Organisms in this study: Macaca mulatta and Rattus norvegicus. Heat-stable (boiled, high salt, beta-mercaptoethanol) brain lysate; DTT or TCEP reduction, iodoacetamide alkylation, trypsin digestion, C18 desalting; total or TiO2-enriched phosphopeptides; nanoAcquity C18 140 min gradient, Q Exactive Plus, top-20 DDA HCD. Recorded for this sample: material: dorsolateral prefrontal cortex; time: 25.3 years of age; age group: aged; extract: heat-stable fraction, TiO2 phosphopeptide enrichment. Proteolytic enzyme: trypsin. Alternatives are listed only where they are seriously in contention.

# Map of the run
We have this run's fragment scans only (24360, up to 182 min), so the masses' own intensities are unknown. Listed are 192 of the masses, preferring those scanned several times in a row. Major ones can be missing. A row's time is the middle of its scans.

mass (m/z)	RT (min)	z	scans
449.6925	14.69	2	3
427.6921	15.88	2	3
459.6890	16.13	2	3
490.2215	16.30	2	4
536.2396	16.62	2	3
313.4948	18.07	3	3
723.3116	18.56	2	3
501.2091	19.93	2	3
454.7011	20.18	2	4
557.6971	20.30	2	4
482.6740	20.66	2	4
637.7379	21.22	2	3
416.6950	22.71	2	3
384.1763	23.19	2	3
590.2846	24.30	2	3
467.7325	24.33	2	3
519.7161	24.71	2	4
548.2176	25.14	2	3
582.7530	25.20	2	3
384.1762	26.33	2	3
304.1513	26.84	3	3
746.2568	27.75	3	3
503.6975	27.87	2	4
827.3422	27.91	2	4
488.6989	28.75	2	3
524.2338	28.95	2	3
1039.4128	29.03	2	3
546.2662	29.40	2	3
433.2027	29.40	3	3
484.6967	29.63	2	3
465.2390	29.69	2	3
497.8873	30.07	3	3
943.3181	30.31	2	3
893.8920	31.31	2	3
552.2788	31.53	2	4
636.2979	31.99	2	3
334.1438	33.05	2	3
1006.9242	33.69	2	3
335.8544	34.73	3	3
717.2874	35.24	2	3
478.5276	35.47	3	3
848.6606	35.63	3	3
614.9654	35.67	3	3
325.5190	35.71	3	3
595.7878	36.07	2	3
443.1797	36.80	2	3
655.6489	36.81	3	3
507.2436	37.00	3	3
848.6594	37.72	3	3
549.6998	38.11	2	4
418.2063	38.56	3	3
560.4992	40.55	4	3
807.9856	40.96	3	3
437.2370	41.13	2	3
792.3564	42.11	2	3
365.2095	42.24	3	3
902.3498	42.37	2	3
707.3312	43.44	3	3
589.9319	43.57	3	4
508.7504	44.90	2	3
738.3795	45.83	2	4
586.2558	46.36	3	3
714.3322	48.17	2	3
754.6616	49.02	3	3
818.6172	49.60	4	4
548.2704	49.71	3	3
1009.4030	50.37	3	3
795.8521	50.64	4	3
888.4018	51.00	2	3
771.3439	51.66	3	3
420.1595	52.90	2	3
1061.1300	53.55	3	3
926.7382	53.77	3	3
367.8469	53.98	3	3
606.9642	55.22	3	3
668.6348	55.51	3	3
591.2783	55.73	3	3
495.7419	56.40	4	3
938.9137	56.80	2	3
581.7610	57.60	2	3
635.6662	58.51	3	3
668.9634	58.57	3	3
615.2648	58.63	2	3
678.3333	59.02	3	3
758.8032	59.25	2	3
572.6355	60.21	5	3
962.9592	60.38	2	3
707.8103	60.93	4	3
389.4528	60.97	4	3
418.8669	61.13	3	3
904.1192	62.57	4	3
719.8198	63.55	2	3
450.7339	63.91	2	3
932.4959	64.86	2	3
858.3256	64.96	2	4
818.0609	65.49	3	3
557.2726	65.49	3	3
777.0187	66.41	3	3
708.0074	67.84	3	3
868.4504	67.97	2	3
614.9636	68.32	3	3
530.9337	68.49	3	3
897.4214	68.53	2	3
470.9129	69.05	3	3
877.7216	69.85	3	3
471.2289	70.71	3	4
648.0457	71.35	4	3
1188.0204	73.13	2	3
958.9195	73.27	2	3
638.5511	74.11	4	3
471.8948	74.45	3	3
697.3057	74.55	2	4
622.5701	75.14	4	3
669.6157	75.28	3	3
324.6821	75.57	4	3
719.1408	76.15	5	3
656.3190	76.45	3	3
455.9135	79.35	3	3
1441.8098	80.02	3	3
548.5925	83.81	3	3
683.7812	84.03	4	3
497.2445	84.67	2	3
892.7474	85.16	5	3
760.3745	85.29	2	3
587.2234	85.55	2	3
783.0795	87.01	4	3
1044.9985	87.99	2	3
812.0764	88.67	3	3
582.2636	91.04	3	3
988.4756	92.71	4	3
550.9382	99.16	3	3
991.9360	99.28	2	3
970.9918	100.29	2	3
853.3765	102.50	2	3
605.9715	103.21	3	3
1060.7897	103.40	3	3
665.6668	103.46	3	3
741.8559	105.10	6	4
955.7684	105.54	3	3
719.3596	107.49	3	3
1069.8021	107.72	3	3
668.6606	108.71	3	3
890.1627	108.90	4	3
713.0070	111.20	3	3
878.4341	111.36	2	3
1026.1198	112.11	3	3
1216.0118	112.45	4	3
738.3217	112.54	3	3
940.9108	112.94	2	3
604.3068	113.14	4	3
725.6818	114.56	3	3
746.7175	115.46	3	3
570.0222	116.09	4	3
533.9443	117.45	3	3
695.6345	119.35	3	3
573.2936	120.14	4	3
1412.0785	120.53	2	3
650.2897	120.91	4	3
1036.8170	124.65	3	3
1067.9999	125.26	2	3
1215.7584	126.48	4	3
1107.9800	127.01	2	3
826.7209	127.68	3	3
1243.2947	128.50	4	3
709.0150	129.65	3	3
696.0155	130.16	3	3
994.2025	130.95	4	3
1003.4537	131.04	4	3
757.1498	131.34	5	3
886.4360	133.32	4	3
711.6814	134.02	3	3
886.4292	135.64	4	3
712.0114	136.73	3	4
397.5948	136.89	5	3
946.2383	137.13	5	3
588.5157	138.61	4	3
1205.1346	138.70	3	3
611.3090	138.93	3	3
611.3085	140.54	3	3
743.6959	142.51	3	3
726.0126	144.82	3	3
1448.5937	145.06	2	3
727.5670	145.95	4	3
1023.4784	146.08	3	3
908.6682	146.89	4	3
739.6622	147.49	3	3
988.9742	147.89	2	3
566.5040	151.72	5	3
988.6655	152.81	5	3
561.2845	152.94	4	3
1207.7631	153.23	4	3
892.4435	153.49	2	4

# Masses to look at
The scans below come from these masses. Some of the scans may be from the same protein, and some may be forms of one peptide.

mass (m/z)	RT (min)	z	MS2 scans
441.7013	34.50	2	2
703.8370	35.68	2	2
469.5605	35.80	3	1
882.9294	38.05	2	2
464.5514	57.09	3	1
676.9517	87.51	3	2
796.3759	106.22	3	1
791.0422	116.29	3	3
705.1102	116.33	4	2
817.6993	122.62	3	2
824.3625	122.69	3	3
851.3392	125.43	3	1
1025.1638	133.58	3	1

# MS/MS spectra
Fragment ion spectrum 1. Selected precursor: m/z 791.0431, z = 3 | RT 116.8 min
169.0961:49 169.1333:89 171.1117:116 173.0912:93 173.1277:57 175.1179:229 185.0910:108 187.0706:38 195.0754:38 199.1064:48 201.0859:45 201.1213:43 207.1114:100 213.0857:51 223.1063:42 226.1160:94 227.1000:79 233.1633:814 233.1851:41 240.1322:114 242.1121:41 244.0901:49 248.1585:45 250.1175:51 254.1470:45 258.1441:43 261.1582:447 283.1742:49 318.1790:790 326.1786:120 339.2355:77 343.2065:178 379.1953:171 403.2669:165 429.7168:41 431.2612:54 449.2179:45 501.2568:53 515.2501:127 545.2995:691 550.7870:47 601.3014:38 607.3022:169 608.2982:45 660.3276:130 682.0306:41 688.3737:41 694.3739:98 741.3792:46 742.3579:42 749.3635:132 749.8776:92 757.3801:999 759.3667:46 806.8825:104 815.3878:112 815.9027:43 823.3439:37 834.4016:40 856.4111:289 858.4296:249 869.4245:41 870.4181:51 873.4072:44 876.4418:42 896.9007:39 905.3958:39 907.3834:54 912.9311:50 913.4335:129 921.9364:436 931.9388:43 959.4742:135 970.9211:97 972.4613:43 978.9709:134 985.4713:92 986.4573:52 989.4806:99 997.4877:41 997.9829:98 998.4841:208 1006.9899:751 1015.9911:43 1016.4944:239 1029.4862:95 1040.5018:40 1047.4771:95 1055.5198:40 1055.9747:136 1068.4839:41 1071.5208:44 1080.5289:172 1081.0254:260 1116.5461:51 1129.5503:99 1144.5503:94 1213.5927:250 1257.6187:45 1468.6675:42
Proposed sequence: IFGLMVDRQS[Phospho]QGTTPDTTPAR - confident, 99%
Protein: Ankyrin 2 (ANK2, F7H4E8)
Fragment annotation:
| m/z | ion |
|---|---|
| 757.3801 | y7+ |
| 233.1633 | a2+ |
| 318.1790 | b3+ |
| 1006.9899 | y19-H3PO4++ |
| 545.2995 | y5+ |
| 261.1582 | b2+ |
| 921.9364 | y17-H3PO4++ |
| 856.4111 | y16-H3PO4++ |
| 1081.0254 | y20-H3PO4++ isotope |
| 858.4296 | y8+ |
| 1016.4944 | y10+ |
| 175.1179 | y1+ |
| 998.4841 | y10-H2O+ |
| 343.2065 | y3+ |
| 1080.5289 | y20-H3PO4++ |
| 379.1953 | y7++ |
| 403.2669 | a4+ |
| 1055.9747 | y19++ |
| 959.4742 | y9+ |
| 749.3635 | y14-H3PO4++ |
| 660.3276 | y6+ |
| 326.1786 | y3-NH3+ |
| 171.1117 | int(GL) |
| 185.0910 | int(PD-CO) |
| 806.8825 | y15-H3PO4++ |
| 970.9211 | y17++ |
| 1144.5503 | y11+ |
| 431.2612 | b4+ |
| 213.0857 | int(PD) |
| 169.0961 | int(PA) |
| 199.1064 | int(TP) |
| 449.2179 | int(FGLM) |
| 429.7168 | y8++ |
| 905.3958 | y16++ |

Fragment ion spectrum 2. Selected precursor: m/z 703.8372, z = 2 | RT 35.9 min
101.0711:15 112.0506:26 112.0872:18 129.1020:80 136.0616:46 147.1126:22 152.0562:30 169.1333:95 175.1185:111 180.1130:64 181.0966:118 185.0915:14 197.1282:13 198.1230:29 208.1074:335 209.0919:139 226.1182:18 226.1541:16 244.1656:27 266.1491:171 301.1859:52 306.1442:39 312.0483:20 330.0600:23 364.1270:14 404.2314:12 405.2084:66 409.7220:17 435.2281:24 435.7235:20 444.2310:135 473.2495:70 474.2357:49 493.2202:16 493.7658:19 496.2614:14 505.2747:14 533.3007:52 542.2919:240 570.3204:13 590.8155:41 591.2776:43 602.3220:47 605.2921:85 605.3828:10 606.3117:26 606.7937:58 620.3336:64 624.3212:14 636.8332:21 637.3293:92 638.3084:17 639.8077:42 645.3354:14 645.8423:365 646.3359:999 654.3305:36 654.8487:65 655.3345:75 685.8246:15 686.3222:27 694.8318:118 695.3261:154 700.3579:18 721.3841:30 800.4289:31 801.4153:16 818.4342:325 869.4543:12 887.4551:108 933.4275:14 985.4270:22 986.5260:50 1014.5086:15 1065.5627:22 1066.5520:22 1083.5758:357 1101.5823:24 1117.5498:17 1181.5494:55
Proposed sequence: QPPVS[Phospho]PTSKTER - confident, 99%
Protein: Ankyrin 2 (ANK2, F7H4E8)
Fragment annotation:
| m/z | ion |
|---|---|
| 1083.5758 | y10-H3PO4+ |
| 208.1074 | b2-H2O+ |
| 818.4342 | y7+ |
| 542.2919 | y10-H3PO4++ |
| 695.3261 | precursor-NH3++ |
| 209.0919 | b2-NH3+ |
| 444.2310 | y8-H3PO4++ |
| 694.8318 | precursor-H2O++ |
| 175.1185 | y1+ |
| 887.4551 | y8-H3PO4+ |
| 169.1333 | int(PV-CO) |
| 405.2084 | y3+ |
| 654.8487 | precursor-H3PO4++ |
| 620.3336 | y5+ |
| 1181.5494 | y10+ |
| 533.3007 | y4+ |
| 986.5260 | y9-H3PO4+ |
| 602.3220 | y5-H2O+ |
| 591.2776 | y10++ |
| 639.8077 | y11++ |
| 590.8155 | y11-H3PO4++ |
| 306.1442 | b3-NH3+ |
| 800.4289 | y7-H2O+ |
| 721.3841 | y6+ |
| 198.1230 | a2+ |
| 985.4270 | y8+ |
| 493.7658 | y9-H3PO4++ |
| 112.0872 | imm(R-NH3) |
| 226.1182 | b2+ |
| 409.7220 | y7++ |
| 801.4153 | y7-NH3+ |
| 493.2202 | y8++ |
| 101.0711 | a1+ |
| 364.1270 | int(PVS[Phospho]) |
| 197.1282 | int(PV) |
| 404.2314 | b4-H2O+ |

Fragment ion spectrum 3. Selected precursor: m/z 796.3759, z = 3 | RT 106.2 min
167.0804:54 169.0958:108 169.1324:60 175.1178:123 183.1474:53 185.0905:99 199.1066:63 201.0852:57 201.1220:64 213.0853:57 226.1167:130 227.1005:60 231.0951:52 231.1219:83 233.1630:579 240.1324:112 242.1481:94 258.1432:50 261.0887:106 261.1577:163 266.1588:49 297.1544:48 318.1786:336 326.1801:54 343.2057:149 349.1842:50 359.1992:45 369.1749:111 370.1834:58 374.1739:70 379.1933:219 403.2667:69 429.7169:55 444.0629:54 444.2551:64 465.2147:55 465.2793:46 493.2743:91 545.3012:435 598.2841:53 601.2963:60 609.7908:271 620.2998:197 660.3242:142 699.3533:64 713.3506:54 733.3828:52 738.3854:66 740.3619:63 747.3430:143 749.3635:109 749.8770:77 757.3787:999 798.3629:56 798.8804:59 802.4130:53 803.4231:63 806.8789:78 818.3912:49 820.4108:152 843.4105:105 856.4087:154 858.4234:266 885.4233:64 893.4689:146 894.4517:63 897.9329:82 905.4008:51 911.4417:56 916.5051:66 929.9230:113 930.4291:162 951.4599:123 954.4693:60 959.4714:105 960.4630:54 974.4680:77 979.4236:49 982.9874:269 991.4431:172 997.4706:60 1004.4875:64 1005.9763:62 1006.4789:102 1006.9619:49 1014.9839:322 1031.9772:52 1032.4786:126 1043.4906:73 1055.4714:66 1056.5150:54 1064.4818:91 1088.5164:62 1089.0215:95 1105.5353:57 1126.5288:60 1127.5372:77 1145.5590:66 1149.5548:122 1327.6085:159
Relative to scan 1, the neutral mass is about 16.00 Da heavier. Recurring here: scan 1's y5+, y6+, y7+, y7++, y8+, y8++, y9+ and y16++.
Proposed sequence: IFGLM[Oxidation]VDRQS[Phospho]QGTTPDTTPAR - probable, 95%
Protein: Ankyrin 2 (ANK2, F7H4E8)
Fragment annotation:
| m/z | ion |
|---|---|
| 757.3787 | y7+ |
| 233.1630 | a2+ |
| 545.3012 | y5+ |
| 318.1786 | b3+ |
| 1014.9839 | y19-H3PO4++ |
| 858.4234 | y8+ |
| 379.1933 | y7++ |
| 261.1577 | b2+ |
| 930.4291 | y17-H3PO4++ isotope |
| 856.4087 | y16-H3PO4++ |
| 343.2057 | y3+ |
| 660.3242 | y6+ |
| 175.1178 | y1+ |
| 929.9230 | y17-H3PO4++ |
| 749.3635 | y14-H3PO4++ |
| 169.0958 | int(PA) |
| 959.4714 | y9+ |
| 185.0905 | int(PD-CO) |
| 1089.0215 | y20-H3PO4++ isotope |
| 806.8789 | y15-H3PO4++ |
| 1127.5372 | y11-H2O+ isotope |
| 1145.5590 | b10-H3PO4+ |
| 444.2551 | y4+ |
| 199.1066 | int(TP) |
| 1088.5164 | y20-H3PO4++ |
| 1126.5288 | y11-H2O+ |
| 370.1834 | y7-H2O++ |
| 213.0853 | int(PD) |
| 798.3629 | y14++ |
| 429.7169 | y8++ |
| 465.2147 | int(FGLM[Oxidation]) |
| 326.1801 | y3-NH3+ |
| 905.4008 | y16++ |

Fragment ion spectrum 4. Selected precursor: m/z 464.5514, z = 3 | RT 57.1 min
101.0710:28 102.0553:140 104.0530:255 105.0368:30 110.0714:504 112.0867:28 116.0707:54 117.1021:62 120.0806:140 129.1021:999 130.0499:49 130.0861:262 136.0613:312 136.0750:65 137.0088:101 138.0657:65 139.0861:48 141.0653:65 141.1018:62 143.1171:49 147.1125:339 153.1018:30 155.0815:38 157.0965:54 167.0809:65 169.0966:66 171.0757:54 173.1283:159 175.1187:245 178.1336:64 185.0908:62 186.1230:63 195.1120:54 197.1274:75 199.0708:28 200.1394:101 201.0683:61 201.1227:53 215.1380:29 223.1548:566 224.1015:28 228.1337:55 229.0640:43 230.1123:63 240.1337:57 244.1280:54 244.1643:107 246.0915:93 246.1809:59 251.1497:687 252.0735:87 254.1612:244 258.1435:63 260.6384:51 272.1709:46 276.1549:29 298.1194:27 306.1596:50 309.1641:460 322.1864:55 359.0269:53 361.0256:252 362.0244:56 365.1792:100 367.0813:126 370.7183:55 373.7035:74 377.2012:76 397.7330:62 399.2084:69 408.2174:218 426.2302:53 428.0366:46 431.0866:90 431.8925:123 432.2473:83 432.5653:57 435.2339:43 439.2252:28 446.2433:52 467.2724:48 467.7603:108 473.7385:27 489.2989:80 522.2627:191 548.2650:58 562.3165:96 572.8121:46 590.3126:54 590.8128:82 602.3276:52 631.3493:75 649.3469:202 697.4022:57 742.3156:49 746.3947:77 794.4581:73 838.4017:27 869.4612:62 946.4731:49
Proposed sequence: HLPMS[Phospho]PSGKTEK - confident, 99%
Protein: Ankyrin 2 (ANK2, F7H4E8)
Fragment annotation:
| m/z | ion |
|---|---|
| 129.1021 | y1-H2O+ |
| 251.1497 | b2+ |
| 223.1548 | a2+ |
| 110.0714 | imm(H) |
| 147.1125 | y1+ |
| 130.0861 | y1-NH3+ |
| 104.0530 | imm(M) |
| 408.2174 | y8-H3PO4++ |
| 649.3469 | y6+ |
| 522.2627 | y10-H3PO4++ |
| 102.0553 | imm(E) |
| 431.8925 | precursor-H3PO4+++ |
| 562.3165 | y5+ |
| 746.3947 | y7+ |
| 377.2012 | y3+ |
| 373.7035 | y7++ |
| 258.1435 | y2-H2O+ |
| 548.2650 | b5-H3PO4+ |
| 946.4731 | y9-H3PO4+ |
| 276.1549 | y2+ |
| 473.7385 | y9-H3PO4++ |

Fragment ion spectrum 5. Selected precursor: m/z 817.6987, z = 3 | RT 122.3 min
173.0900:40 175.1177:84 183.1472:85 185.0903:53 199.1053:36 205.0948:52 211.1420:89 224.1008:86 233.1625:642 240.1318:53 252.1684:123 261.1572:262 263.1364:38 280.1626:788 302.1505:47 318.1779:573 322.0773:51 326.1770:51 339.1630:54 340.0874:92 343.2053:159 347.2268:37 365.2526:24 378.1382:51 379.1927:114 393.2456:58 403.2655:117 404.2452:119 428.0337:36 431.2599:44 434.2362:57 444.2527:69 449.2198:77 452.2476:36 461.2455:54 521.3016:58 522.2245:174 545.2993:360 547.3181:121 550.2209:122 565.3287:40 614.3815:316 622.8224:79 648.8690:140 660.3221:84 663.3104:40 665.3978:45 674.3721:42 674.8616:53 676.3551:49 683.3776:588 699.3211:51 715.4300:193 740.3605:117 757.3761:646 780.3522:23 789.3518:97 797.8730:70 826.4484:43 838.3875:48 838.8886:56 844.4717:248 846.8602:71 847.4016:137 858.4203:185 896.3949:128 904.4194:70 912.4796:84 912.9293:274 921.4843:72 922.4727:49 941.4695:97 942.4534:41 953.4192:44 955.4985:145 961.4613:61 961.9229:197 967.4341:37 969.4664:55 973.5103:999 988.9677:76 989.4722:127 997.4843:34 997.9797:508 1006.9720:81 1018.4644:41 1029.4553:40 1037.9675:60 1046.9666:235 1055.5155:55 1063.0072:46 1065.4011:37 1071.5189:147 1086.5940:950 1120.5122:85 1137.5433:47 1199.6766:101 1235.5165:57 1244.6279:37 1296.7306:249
Relative to scan 1, this peptide measures about 79.97 Da heavier. The peaks in common include scan 1's b4+, y1+, y3+, y5+, y6+, y7+, y7++ and y8+.
Proposed sequence: IFGLMVDRQS[Phospho]QGT[Phospho]TPDTTPAR - probable, 95%
Protein: Ankyrin 2 (ANK2, F7H4E8)
Fragment annotation:
| m/z | ion |
|---|---|
| 757.3761 | y7+ |
| 233.1625 | a2+ |
| 318.1779 | b3+ |
| 545.2993 | y5+ |
| 261.1572 | b2+ |
| 1046.9666 | y19-H3PO4++ |
| 961.9229 | y17-H3PO4++ |
| 858.4203 | y8+ |
| 343.2053 | y3+ |
| 896.3949 | y16-H3PO4++ |
| 403.2655 | a4+ |
| 379.1927 | y7++ |
| 941.4695 | y9-H3PO4+ |
| 789.3518 | y14-H3PO4++ |
| 340.0874 | int(GT[Phospho]T) |
| 1120.5122 | y20-H3PO4++ |
| 660.3221 | y6+ |
| 175.1177 | y1+ |
| 449.2198 | int(FGLM) |
| 846.8602 | y15-H3PO4++ |
| 444.2527 | y4+ |
| 322.0773 | int(GT[Phospho]T-H2O) |
| 326.1770 | y3-NH3+ |
| 302.1505 | int(GLM) |
| 431.2599 | b4+ |
| 1018.4644 | y18-H3PO4++ |

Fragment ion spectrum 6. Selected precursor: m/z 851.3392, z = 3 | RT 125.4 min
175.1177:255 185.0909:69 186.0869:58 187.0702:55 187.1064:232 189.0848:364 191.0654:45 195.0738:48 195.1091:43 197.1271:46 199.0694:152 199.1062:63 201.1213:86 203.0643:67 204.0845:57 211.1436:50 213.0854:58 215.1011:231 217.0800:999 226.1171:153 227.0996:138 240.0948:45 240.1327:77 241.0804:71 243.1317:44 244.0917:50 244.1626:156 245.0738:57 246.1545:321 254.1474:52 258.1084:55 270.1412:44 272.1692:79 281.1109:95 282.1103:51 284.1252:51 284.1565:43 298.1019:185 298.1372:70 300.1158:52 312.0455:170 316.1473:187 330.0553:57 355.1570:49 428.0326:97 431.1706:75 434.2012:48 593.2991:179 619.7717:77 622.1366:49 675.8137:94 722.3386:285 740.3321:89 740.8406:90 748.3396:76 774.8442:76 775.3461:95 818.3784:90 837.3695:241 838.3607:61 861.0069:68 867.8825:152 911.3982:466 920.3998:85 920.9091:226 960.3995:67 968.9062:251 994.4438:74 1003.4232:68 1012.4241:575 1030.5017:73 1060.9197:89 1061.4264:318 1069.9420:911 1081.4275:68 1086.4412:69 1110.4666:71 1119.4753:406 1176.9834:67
Proposed sequence: TDVDSDSWS[Phospho]EIREDDEAFEAR - confident, 99%
Protein: Ankyrin 2 (ANK2, F7H4E8)
Fragment annotation:
| m/z | ion |
|---|---|
| 217.0800 | b2+ |
| 1069.9420 | y18-H3PO4++ |
| 1012.4241 | y17-H3PO4++ |
| 911.3982 | y15-H3PO4++ |
| 1119.4753 | y19-H3PO4++ |
| 189.0848 | a2+ |
| 246.1545 | y2+ |
| 1061.4264 | y17++ |
| 722.3386 | y6+ |
| 175.1177 | y1+ |
| 968.9062 | y16-H3PO4++ |
| 837.3695 | y7+ |
| 187.1064 | int(DV-CO) |
| 215.1011 | int(DV) |
| 316.1473 | b3+ |
| 593.2991 | y5+ |
| 867.8825 | y14-H3PO4++ |
| 199.0694 | b2-H2O+ |
| 775.3461 | y13-H3PO4++ isotope |
| 675.8137 | y11++ |
| 740.8406 | y12++ isotope |
| 740.3321 | y12++ |
| 774.8442 | y13-H3PO4++ |
| 431.1706 | b4+ |
| 298.1372 | b3-H2O+ |
| 1081.4275 | y9+ |
| 1176.9834 | y20-H3PO4++ |
| 203.0643 | int(DS) |
| 960.3995 | y15++ |
| 245.0738 | int(ED) |
| 243.1317 | int(EI) |

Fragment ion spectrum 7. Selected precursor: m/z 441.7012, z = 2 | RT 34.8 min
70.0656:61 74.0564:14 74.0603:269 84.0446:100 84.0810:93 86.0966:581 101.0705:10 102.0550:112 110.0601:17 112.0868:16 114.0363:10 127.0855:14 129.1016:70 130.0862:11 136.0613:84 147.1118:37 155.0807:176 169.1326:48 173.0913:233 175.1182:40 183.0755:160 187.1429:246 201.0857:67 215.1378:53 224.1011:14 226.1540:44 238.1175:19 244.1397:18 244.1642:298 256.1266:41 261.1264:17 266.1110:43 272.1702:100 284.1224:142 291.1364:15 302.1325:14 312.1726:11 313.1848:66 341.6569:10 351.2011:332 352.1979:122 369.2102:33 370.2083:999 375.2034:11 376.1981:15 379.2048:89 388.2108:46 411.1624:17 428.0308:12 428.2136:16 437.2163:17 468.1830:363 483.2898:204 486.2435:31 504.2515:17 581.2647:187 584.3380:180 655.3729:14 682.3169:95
Proposed sequence: EATLGS[Phospho]PK - confident, 99%
Protein: Ankyrin 2 (ANK2, F7H4E8)
Fragment annotation:
| m/z | ion |
|---|---|
| 370.2083 | y4-H3PO4+ |
| 86.0966 | imm(L/I) |
| 468.1830 | y4+ |
| 244.1642 | y2+ |
| 74.0603 | imm(T) |
| 187.1429 | int(TL-CO) |
| 173.0913 | a2+ |
| 483.2898 | y5-H3PO4+ |
| 581.2647 | y5+ |
| 584.3380 | y6-H3PO4+ |
| 183.0755 | b2-H2O+ |
| 284.1224 | b3-H2O+ |
| 102.0550 | a1+ |
| 84.0446 | imm(E-H2O) |
| 682.3169 | y6+ |
| 84.0810 | imm(K-NH3) |
| 129.1016 | y1-H2O+ |
| 201.0857 | b2+ |
| 313.1848 | y3-H3PO4+ |
| 70.0656 | imm(P) |
| 215.1378 | int(TL) |
| 226.1540 | y2-H2O+ |
| 147.1118 | y1+ |
| 411.1624 | y3+ |
| 291.1364 | y5++ |
| 655.3729 | y7-H3PO4+ |
| 302.1325 | b3+ |
| 130.0862 | y1-NH3+ |
| 341.6569 | y6++ |

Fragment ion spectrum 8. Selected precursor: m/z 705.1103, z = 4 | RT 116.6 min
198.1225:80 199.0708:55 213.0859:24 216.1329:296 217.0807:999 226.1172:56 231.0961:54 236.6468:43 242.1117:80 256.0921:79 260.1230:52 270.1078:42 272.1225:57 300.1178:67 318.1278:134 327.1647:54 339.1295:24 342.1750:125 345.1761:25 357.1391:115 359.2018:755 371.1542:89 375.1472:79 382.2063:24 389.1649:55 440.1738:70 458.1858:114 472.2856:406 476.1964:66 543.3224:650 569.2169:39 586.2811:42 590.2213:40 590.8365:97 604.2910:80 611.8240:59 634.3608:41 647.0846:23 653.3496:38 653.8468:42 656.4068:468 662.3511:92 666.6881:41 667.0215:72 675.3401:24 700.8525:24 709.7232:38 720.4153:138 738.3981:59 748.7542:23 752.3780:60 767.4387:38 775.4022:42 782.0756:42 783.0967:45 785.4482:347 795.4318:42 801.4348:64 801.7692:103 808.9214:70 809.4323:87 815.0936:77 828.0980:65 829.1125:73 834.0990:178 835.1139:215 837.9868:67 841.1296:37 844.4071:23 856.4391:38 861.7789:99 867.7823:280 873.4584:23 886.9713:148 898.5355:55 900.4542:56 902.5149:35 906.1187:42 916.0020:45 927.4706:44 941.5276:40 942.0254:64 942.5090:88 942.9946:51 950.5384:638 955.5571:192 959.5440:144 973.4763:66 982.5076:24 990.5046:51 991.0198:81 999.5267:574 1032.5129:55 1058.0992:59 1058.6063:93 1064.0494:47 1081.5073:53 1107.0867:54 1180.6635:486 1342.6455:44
Proposed sequence: TDTGTESKPQGVIRS[Phospho]PQGLELALPSR - confident, 99%
Protein: Ankyrin 2 (ANK2, F7H4E8)
Fragment annotation:
| m/z | ion |
|---|---|
| 217.0807 | b2+ |
| 359.2018 | y3+ |
| 543.3224 | y5+ |
| 950.5384 | y18-H3PO4++ |
| 999.5267 | y18++ |
| 1180.6635 | y11+ |
| 656.4068 | y6+ |
| 472.2856 | y4+ |
| 785.4482 | y7+ |
| 216.1329 | int(SK) |
| 867.7823 | y24+++ |
| 955.5571 | y9+ |
| 834.0990 | y23+++ |
| 886.9713 | y16++ |
| 318.1278 | b3+ |
| 342.1750 | y3-NH3+ |
| 357.1391 | b4-H2O+ |
| 458.1858 | b5-H2O+ |
| 590.8365 | y11++ |
| 1058.6063 | y20-H3PO4++ isotope |
| 991.0198 | y18-NH3++ |
| 242.1117 | int(TGT-H2O) |
| 198.1225 | int(PQ-CO) |
| 375.1472 | b4+ |
| 815.0936 | y22+++ |
| 667.0215 | y18+++ isotope |
| 808.9214 | y14++ |
| 300.1178 | b3-H2O+ |
| 837.9868 | y16-H3PO4++ |
| 476.1964 | b5+ |
| 752.3780 | y13++ |
| 738.3981 | y20+++ |
| 1058.0992 | y20-H3PO4++ |
| 226.1172 | int(PQ) |
| 389.1649 | int(TGTE) |
| 1032.5129 | b20-H3PO4++ |
| 199.0708 | b2-H2O+ |
| 898.5355 | y8+ |
| 231.0961 | int(TE) |
| 327.1647 | int(ESK-H2O) |
| 1107.0867 | y20++ |
| 1081.5073 | b20++ |
| 260.1230 | int(TGT) |
| 236.6468 | y4++ |
| 906.1187 | y25+++ |
| 666.6881 | y18+++ |
| 767.4387 | y7-H2O+ |
| 345.1761 | int(ESK) |
| 213.0859 | int(TE-H2O) |
| 382.2063 | int(PQGV) |
| 700.8525 | precursor-NH3++++ |

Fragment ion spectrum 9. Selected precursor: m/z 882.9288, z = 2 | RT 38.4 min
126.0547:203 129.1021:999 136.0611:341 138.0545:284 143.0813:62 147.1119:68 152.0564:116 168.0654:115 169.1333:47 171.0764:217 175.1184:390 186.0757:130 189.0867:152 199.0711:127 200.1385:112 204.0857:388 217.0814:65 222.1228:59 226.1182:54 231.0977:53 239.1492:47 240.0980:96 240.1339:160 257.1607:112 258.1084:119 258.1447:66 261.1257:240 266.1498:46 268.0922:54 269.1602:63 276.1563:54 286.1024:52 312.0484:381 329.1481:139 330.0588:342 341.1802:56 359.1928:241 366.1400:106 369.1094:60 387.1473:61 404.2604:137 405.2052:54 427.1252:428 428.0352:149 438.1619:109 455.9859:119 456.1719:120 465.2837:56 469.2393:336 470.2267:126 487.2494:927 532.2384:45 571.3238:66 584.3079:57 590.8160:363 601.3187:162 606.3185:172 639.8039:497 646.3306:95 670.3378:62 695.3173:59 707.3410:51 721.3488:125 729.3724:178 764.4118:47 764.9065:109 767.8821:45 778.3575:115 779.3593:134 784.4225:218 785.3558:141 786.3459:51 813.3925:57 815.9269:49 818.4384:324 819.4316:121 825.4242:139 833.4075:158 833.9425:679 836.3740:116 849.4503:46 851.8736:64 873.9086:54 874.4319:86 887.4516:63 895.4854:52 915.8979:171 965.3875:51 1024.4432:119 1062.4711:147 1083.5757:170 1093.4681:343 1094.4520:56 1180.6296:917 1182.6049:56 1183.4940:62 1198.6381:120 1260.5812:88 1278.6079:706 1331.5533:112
Against scan 2, the neutral mass is about 358.18 Da heavier. The peaks in common include scan 2's y1+, y3+, y7+ and y11++. Shifted by that mass: that scan's b2+ to 584.3079 (b5+ here).
Proposed sequence: TEKQPPVS[Phospho]PTSKTER - confident, 99%
Protein: Ankyrin 2 (ANK2, F7H4E8)
Fragment annotation:
| m/z | ion |
|---|---|
| 487.2494 | b4+ |
| 1180.6296 | y11-H3PO4+ |
| 1278.6079 | y11+ |
| 833.9425 | precursor-H3PO4++ |
| 639.8039 | y11++ |
| 175.1184 | y1+ |
| 590.8160 | y11-H3PO4++ |
| 469.2393 | b4-H2O+ |
| 818.4384 | y7+ |
| 359.1928 | b3+ |
| 1083.5757 | y10-H3PO4+ |
| 470.2267 | b4-NH3+ |
| 1260.5812 | y11-H2O+ |
| 887.4516 | y8-H3PO4+ |
| 695.3173 | y12-NH3++ |
| 584.3079 | b5+ |
| 341.1802 | b3-H2O+ |
| 405.2052 | y3+ |
| 873.9086 | precursor-H2O++ |
| 231.0977 | b2+ |
| 849.4503 | b8-H3PO4+ |
| 767.8821 | y13++ |

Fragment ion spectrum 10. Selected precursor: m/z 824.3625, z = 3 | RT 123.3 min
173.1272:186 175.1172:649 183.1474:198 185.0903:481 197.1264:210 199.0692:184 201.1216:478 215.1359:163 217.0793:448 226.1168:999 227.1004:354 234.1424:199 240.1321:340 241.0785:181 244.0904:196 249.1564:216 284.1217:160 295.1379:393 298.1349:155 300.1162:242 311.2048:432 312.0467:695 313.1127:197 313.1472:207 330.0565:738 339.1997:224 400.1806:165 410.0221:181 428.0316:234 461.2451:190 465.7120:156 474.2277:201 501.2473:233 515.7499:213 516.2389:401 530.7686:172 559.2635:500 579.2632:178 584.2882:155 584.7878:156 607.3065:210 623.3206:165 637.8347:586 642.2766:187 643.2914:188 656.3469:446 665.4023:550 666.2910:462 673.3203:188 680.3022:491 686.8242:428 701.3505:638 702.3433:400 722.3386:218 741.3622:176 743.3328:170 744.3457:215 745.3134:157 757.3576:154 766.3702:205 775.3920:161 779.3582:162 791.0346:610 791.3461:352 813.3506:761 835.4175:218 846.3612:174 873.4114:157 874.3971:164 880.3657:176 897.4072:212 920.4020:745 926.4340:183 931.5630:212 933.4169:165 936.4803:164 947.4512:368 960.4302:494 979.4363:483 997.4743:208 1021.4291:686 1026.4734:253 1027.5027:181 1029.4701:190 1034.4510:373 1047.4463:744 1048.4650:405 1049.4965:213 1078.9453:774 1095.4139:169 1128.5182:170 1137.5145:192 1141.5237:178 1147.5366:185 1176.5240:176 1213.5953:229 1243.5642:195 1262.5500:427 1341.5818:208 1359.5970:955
Proposed sequence: QITSPY[Phospho]ENVPSQSFFSSEESK - possible, 55%; alternatively QITS[Phospho]PYENVPSQSFFSSEESK - unlikely, 30%
Too few site-determining ions to place the modification firmly.
Protein: Ankyrin 2 (ANK2, F7H4E8)
Fragment annotation (top candidate):
| m/z | ion |
|---|---|
| 1359.5970 | y12+ |
| 813.3506 | y7+ |
| 1047.4463 | y9+ |
| 1021.4291 | y17++ |
| 960.4302 | y8+ |
| 680.3022 | y12++ |
| 666.2910 | y6+ |
| 1262.5500 | y11+ |
| 1341.5818 | y12-H2O+ |
| 474.2277 | y4-H2O+ |
| 234.1424 | y2+ |
| 1029.4701 | y9-H2O+ |
| 579.2632 | y5+ |
| 1095.4139 | b9-NH3+ |

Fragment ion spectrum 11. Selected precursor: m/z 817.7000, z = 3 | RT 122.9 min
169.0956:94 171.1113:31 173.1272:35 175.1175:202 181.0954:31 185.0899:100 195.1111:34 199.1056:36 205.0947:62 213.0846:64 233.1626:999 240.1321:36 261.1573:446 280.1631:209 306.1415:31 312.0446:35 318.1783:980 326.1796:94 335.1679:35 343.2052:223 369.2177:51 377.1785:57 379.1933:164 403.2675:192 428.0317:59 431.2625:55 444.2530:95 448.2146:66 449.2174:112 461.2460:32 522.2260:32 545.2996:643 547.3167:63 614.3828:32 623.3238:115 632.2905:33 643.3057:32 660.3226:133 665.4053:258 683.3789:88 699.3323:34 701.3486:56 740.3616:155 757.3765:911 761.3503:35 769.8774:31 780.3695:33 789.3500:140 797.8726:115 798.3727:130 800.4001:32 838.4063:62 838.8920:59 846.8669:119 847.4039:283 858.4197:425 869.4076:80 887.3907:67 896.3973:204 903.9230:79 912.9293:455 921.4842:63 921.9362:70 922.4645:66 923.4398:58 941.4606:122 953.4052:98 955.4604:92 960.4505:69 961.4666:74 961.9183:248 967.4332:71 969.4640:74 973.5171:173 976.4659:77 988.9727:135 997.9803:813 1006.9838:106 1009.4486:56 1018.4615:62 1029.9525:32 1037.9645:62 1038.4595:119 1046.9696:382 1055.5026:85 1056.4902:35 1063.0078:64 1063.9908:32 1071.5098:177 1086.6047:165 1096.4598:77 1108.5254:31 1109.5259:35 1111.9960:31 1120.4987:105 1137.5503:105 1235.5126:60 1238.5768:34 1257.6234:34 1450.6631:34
Same precursor as scan 5. Shared peaks include that scan's y1+, y3+, y4+, y5+, y6+, y7+, y7++ and y8+.
Proposed sequence: IFGLMVDRQS[Phospho]QGT[Phospho]TPDTTPAR - probable, 90%; alternatively IFGLMVDRQS[Phospho]QGTT[Phospho]PDTTPAR - unlikely, 10%
Too few site-determining ions to place the modification firmly.
Protein: Ankyrin 2 (ANK2, F7H4E8)
Fragment annotation (top candidate):
| m/z | ion |
|---|---|
| 233.1626 | a2+ |
| 318.1783 | b3+ |
| 757.3765 | y7+ |
| 545.2996 | y5+ |
| 261.1573 | b2+ |
| 858.4197 | y8+ |
| 1046.9696 | y19-H3PO4++ |
| 961.9183 | y17-H3PO4++ |
| 343.2052 | y3+ |
| 896.3973 | y16-H3PO4++ |
| 175.1175 | y1+ |
| 403.2675 | a4+ |
| 379.1933 | y7++ |
| 789.3500 | y14-H3PO4++ |
| 660.3226 | y6+ |
| 941.4606 | y9-H3PO4+ |
| 846.8669 | y15-H3PO4++ |
| 449.2174 | int(FGLM) |
| 1120.4987 | y20-H3PO4++ |
| 185.0899 | int(PD-CO) |
| 444.2530 | y4+ |
| 169.0956 | int(PA) |
| 326.1796 | y3-NH3+ |
| 1096.4598 | y10+ |
| 213.0846 | int(PD) |
| 205.0947 | int(FG) |
| 1018.4615 | y18-H3PO4++ |
| 431.2625 | b4+ |
| 199.1056 | int(TP) |
| 1257.6234 | b11-H3PO4+ |
| 643.3057 | y6-NH3+ |
| 181.0954 | int(TP-H2O) |
| 171.1113 | int(GL) |

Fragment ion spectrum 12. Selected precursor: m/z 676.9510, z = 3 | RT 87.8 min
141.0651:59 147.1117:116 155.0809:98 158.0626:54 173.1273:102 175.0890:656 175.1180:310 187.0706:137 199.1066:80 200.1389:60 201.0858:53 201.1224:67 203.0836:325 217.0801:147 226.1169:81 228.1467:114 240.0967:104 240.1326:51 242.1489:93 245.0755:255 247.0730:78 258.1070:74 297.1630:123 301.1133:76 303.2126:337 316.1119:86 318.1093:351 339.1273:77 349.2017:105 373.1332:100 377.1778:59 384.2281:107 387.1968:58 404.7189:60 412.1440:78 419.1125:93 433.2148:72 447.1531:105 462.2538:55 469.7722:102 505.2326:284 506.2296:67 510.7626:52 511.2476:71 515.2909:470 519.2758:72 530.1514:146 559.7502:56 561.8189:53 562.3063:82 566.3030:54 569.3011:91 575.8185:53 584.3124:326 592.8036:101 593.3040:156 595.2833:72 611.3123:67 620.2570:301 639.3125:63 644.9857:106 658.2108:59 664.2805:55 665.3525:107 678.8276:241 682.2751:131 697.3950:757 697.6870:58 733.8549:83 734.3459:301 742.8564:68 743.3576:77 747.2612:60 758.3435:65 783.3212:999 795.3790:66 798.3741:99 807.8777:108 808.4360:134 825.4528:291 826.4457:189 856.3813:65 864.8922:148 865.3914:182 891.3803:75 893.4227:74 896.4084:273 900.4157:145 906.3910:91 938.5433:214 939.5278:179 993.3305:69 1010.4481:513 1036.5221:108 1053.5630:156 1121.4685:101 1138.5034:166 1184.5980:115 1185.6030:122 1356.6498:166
Proposed sequence: MADEQGDMDLQIS[Phospho]PDRK - confident, 99%
Protein: Ankyrin 2 (ANK2, F7H4E8)
Fragment annotation:
| m/z | ion |
|---|---|
| 697.3950 | y6-H3PO4+ |
| 175.0890 | a2+ |
| 515.2909 | y4+ |
| 318.1093 | b3+ |
| 303.2126 | y2+ |
| 584.3124 | y5-H3PO4+ |
| 203.0836 | b2+ |
| 825.4528 | y7-H3PO4+ |
| 678.8276 | y12-H3PO4++ |
| 938.5433 | y8-H3PO4+ |
| 865.3914 | y15-H3PO4++ isotope |
| 1356.6498 | y12-H3PO4+ |
| 1053.5630 | y9-H3PO4+ |
| 864.8922 | y15-H3PO4++ |
| 900.4157 | y16-H3PO4++ |
| 1185.6030 | y10-H3PO4+ isotope |
| 147.1117 | y1+ |
| 1184.5980 | y10-H3PO4+ |
| 1036.5221 | y8+ |
| 447.1531 | b4+ |
| 349.2017 | y6-H3PO4++ |
| 469.7722 | y8-H3PO4++ |
| 592.8036 | y10-H3PO4++ |
| 373.1332 | int(DEQ) |
| 906.3910 | y7-NH3+ |
| 316.1119 | int(ADE) |
| 743.3576 | y13-H3PO4++ isotope |
| 301.1133 | int(QGD) |
| 993.3305 | b9+ |
| 742.8564 | y13-H3PO4++ |
| 795.3790 | y6+ |
| 856.3813 | y14++ |
| 747.2612 | b7+ |
| 664.2805 | y5-H2O+ |

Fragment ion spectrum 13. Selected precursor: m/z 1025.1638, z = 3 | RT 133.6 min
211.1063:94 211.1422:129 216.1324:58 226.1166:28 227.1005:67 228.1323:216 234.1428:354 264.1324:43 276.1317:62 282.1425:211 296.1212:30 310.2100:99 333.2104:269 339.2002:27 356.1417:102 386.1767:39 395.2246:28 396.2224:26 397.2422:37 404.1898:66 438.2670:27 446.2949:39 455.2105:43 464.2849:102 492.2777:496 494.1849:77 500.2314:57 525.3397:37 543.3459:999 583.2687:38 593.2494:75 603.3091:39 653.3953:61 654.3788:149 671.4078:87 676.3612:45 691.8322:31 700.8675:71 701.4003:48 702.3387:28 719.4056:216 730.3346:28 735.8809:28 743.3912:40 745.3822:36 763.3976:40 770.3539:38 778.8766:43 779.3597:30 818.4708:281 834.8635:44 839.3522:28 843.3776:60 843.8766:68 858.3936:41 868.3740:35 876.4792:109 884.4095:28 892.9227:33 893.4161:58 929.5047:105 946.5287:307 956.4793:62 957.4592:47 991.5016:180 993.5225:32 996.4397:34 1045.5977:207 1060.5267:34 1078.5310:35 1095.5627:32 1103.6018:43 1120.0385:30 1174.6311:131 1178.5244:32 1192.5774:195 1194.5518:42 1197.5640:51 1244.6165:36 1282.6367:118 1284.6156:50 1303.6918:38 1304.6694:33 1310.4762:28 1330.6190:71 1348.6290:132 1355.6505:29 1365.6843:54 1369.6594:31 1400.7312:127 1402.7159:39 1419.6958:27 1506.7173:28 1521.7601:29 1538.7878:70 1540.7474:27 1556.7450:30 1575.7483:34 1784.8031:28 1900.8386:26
Proposed sequence: VQPPSPLPSSIDSNSS[Phospho]PEEVQFQPIVSK - likely, 80%; alternatively VQPPSPLPSSIDSNS[Phospho]SPEEVQFQPIVSK - unlikely, 15%
Too few site-determining ions to place the modification firmly.
Protein: Ankyrin 2 (ANK2, F7H4E8)
Fragment annotation (top candidate):
| m/z | ion |
|---|---|
| 543.3459 | y5+ |
| 492.2777 | int(PPSPL) |
| 234.1428 | y2+ |
| 946.5287 | y8+ |
| 818.4708 | y7+ |
| 333.2104 | y3+ |
| 719.4056 | b7+ |
| 228.1323 | b2+ |
| 282.1425 | int(PPS) |
| 1045.5977 | y9+ |
| 654.3788 | y6-NH3+ |
| 1174.6311 | y10+ |
| 211.1422 | int(PL) |
| 1400.7312 | y12+ |
| 929.5047 | y8-NH3+ |
| 356.1417 | int(PEE) |
| 310.2100 | int(PIV) |
| 211.1063 | b2-NH3+ |
| 671.4078 | y6+ |
| 700.8675 | y12++ |
| 227.1005 | int(PE) |
| 404.1898 | int(QFQ) |
| 276.1317 | int(QF) |
| 653.3953 | y6-H2O+ |
| 216.1324 | y2-H2O+ |
| 500.2314 | int(PSSID) |
| 701.4003 | b7-H2O+ |
| 455.2105 | int(PEEV) |
| 1103.6018 | b11+ |
| 264.1324 | int(PPS-H2O) |
| 446.2949 | y4+ |
| 1303.6918 | y11+ |
| 583.2687 | int(PEEVQ) |
| 397.2422 | int(PIVS) |
| 525.3397 | y5-H2O+ |
| 1575.7483 | b16-H3PO4+ |
| 1506.7173 | b15+ |
| 395.2246 | int(PSPL) |
| 730.3346 | int(PEEVQF) |
| 226.1166 | int(QP) |
| 1419.6958 | b14+ |
| 438.2670 | int(QPIV) |
| 339.2002 | int(QPI) |

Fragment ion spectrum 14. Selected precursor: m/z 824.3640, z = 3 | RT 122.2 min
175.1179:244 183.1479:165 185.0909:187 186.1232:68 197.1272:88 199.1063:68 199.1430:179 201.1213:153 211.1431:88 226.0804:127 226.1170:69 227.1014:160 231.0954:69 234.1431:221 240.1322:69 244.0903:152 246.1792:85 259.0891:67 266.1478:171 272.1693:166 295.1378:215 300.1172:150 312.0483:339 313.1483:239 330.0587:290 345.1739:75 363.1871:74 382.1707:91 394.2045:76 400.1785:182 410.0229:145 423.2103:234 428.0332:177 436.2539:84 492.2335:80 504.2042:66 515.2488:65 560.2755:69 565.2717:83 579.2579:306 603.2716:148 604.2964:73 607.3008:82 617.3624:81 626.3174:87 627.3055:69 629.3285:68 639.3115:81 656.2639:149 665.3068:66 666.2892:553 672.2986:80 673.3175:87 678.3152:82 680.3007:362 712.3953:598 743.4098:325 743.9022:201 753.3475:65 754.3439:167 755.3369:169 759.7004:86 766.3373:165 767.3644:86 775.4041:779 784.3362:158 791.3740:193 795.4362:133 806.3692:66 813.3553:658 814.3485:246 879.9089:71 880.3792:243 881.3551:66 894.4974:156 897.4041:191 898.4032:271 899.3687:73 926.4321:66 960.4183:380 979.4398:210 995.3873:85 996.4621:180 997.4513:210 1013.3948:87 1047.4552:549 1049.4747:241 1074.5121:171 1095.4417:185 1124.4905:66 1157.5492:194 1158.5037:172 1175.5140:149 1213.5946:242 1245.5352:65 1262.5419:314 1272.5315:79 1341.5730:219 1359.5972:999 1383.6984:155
Proposed sequence: QITS[Phospho]PYENVPSQSFFSSEESK - possible, 55%; alternatively QITSPY[Phospho]ENVPSQSFFSSEESK - unlikely, 35%; alternatively QIT[Phospho]SPYENVPSQSFFSSEESK - unlikely, 5%
Too few site-determining ions to place the modification firmly.
Protein: Ankyrin 2 (ANK2, F7H4E8)
Fragment annotation (top candidate):
| m/z | ion |
|---|---|
| 1359.5972 | y12+ |
| 813.3553 | y7+ |
| 666.2892 | y6+ |
| 1047.4552 | y9+ |
| 960.4183 | y8+ |
| 680.3007 | y12++ |
| 1262.5419 | y11+ |
| 579.2579 | y5+ |
| 313.1483 | int(PSQ) |
| 234.1431 | y2+ |
| 1341.5730 | y12-H2O+ |
| 295.1378 | int(PSQ-H2O) |
| 1095.4417 | b9-NH3+ |
| 400.1785 | int(PSQS) |
| 1175.5140 | y10+ |
| 603.2716 | int(PYENV) |
| 382.1707 | int(SFF) |
| 1013.3948 | b8+ |
| 995.3873 | b8-H2O+ |
| 345.1739 | y3-H2O+ |
| 363.1871 | y3+ |
| 504.2042 | int(PYEN) |

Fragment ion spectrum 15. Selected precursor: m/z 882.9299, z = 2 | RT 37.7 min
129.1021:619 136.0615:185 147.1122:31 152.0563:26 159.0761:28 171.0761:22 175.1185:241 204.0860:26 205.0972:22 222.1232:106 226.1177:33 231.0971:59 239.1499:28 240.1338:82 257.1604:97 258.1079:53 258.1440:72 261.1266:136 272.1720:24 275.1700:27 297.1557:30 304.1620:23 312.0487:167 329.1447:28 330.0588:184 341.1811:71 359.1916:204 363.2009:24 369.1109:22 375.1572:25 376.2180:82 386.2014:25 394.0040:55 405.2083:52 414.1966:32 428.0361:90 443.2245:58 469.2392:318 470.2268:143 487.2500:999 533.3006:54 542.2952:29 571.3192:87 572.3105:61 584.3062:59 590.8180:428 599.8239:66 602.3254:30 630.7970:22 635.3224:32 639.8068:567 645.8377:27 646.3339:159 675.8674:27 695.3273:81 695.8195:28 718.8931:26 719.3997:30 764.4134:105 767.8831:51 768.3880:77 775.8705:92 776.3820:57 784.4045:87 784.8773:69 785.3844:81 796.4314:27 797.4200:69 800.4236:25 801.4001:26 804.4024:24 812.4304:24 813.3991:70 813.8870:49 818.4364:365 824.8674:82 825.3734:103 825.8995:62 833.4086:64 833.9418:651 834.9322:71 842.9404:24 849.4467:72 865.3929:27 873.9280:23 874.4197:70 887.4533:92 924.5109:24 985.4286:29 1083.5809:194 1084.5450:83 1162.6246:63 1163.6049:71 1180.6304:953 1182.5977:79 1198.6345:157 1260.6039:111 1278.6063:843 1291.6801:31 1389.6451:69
The same precursor as scan 9. Shared peaks include scan 9's b4+, b5+, y1+, y3+, y7+, y11+, y11++ and y13++.
Proposed sequence: TEKQPPVS[Phospho]PTSKTER - confident, 99%
Protein: Ankyrin 2 (ANK2, F7H4E8)
Fragment annotation:
| m/z | ion |
|---|---|
| 487.2500 | b4+ |
| 1180.6304 | y11-H3PO4+ |
| 1278.6063 | y11+ |
| 833.9418 | precursor-H3PO4++ |
| 639.8068 | y11++ |
| 590.8180 | y11-H3PO4++ |
| 818.4364 | y7+ |
| 469.2392 | b4-H2O+ |
| 175.1185 | y1+ |
| 359.1916 | b3+ |
| 1083.5809 | y10-H3PO4+ |
| 470.2268 | b4-NH3+ |
| 1260.6039 | y11-H2O+ |
| 257.1604 | int(KQ) |
| 887.4533 | y8-H3PO4+ |
| 240.1338 | int(EK-H2O) |
| 695.3273 | y12-NH3++ |
| 768.3880 | y13++ isotope |
| 258.1440 | int(EK) |
| 849.4467 | b8-H3PO4+ |
| 341.1811 | b3-H2O+ |
| 874.4197 | precursor-NH3++ |
| 1389.6451 | y12-NH3+ |
| 231.0971 | b2+ |
| 584.3062 | b5+ |
| 533.3006 | y4+ |
| 405.2083 | y3+ |
| 767.8831 | y13++ |
| 226.1177 | int(QP) |
| 719.3997 | y13-H3PO4++ isotope |
| 602.3254 | y5-H2O+ |
| 542.2952 | y10-H3PO4++ |
| 985.4286 | y8+ |
| 718.8931 | y13-H3PO4++ |
| 386.2014 | int(EKQ) |
| 800.4236 | y7-H2O+ |
| 304.1620 | y2+ |
| 873.9280 | precursor-H2O++ |
| 630.7970 | y11-H2O++ |

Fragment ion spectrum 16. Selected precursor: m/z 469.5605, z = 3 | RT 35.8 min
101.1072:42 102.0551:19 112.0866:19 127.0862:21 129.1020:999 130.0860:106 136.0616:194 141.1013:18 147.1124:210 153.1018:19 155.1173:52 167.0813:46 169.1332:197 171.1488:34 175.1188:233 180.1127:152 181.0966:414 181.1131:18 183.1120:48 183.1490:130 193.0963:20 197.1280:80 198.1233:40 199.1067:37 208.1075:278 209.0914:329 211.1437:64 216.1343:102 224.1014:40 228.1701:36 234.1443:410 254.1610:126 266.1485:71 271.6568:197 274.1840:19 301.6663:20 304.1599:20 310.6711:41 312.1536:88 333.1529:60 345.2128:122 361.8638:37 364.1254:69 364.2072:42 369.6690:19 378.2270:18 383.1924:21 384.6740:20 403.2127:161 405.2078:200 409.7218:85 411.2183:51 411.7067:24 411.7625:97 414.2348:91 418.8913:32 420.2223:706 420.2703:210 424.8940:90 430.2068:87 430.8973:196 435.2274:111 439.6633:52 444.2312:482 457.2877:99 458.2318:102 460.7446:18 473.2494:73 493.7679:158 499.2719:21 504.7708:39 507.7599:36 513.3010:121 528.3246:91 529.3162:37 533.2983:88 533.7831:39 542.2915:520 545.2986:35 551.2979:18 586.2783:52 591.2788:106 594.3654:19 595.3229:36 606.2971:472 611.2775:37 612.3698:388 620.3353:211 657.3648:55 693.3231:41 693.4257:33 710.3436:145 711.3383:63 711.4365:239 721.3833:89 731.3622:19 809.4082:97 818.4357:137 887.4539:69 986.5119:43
Same neutral mass as scan 2, in a different charge state and at about the same time. Shared peaks include that scan's y1+, y3+, y4+, y5+, y6+, y7+, y7++ and y10++.
Proposed sequence: QPPVS[Phospho]PTSKTER - confident, 99%
Protein: Ankyrin 2 (ANK2, F7H4E8)
Fragment annotation:
| m/z | ion |
|---|---|
| 542.2915 | y10-H3PO4++ |
| 444.2312 | y8-H3PO4++ |
| 209.0914 | b2-NH3+ |
| 208.1075 | b2-H2O+ |
| 175.1188 | y1+ |
| 620.3353 | y5+ |
| 405.2078 | y3+ |
| 493.7679 | y9-H3PO4++ |
| 818.4357 | y7+ |
| 591.2788 | y10++ |
| 414.2348 | int(PTSK) |
| 721.3833 | y6+ |
| 533.2983 | y4+ |
| 409.7218 | y7++ |
| 364.1254 | int(PVS[Phospho]) |
| 887.4539 | y8-H3PO4+ |
| 101.1072 | imm(K) |
| 310.6711 | y5++ |
| 198.1233 | a2+ |
| 301.6663 | y5-H2O++ |
| 304.1599 | y2+ |
| 112.0866 | imm(R-NH3) |
| 102.0551 | imm(E) |

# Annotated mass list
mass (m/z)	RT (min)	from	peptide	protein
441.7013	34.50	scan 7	EATLGS[Phospho]PK	ANK2
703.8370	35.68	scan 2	QPPVS[Phospho]PTSKTER	ANK2
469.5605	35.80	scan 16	QPPVS[Phospho]PTSKTER	ANK2
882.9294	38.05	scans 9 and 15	TEKQPPVS[Phospho]PTSKTER	ANK2
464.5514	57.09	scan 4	HLPMS[Phospho]PSGKTEK	ANK2
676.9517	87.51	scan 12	MADEQGDMDLQIS[Phospho]PDRK	ANK2
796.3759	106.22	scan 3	IFGLM[Oxidation]VDRQS[Phospho]QGTTPDTTPAR	ANK2
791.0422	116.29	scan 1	IFGLMVDRQS[Phospho]QGTTPDTTPAR	ANK2
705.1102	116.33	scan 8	TDTGTESKPQGVIRS[Phospho]PQGLELALPSR	ANK2
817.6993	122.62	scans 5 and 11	IFGLMVDRQS[Phospho]QGT[Phospho]TPDTTPAR	ANK2
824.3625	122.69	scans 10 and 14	QITS[Phospho]PYENVPSQSFFSSEESK (site uncertain)	ANK2
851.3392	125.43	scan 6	TDVDSDSWS[Phospho]EIREDDEAFEAR	ANK2
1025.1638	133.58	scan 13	VQPPSPLPSSIDSNSS[Phospho]PEEVQFQPIVSK (site uncertain)	ANK2

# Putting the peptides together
- Scans 1, 2, 3, 4, 5, 6, 7, 8, 9, 10, 11, 12, 13, 14, 15 and 16: 10 peptides of Ankyrin 2 (ANK2, F7H4E8). These scans cover residues 1956-1979, 2111-2127, 2306-2313, 2387-2412, 2685-2712, 2919-2939, 3034-3054 and 3062-3082 of its 4045 residues.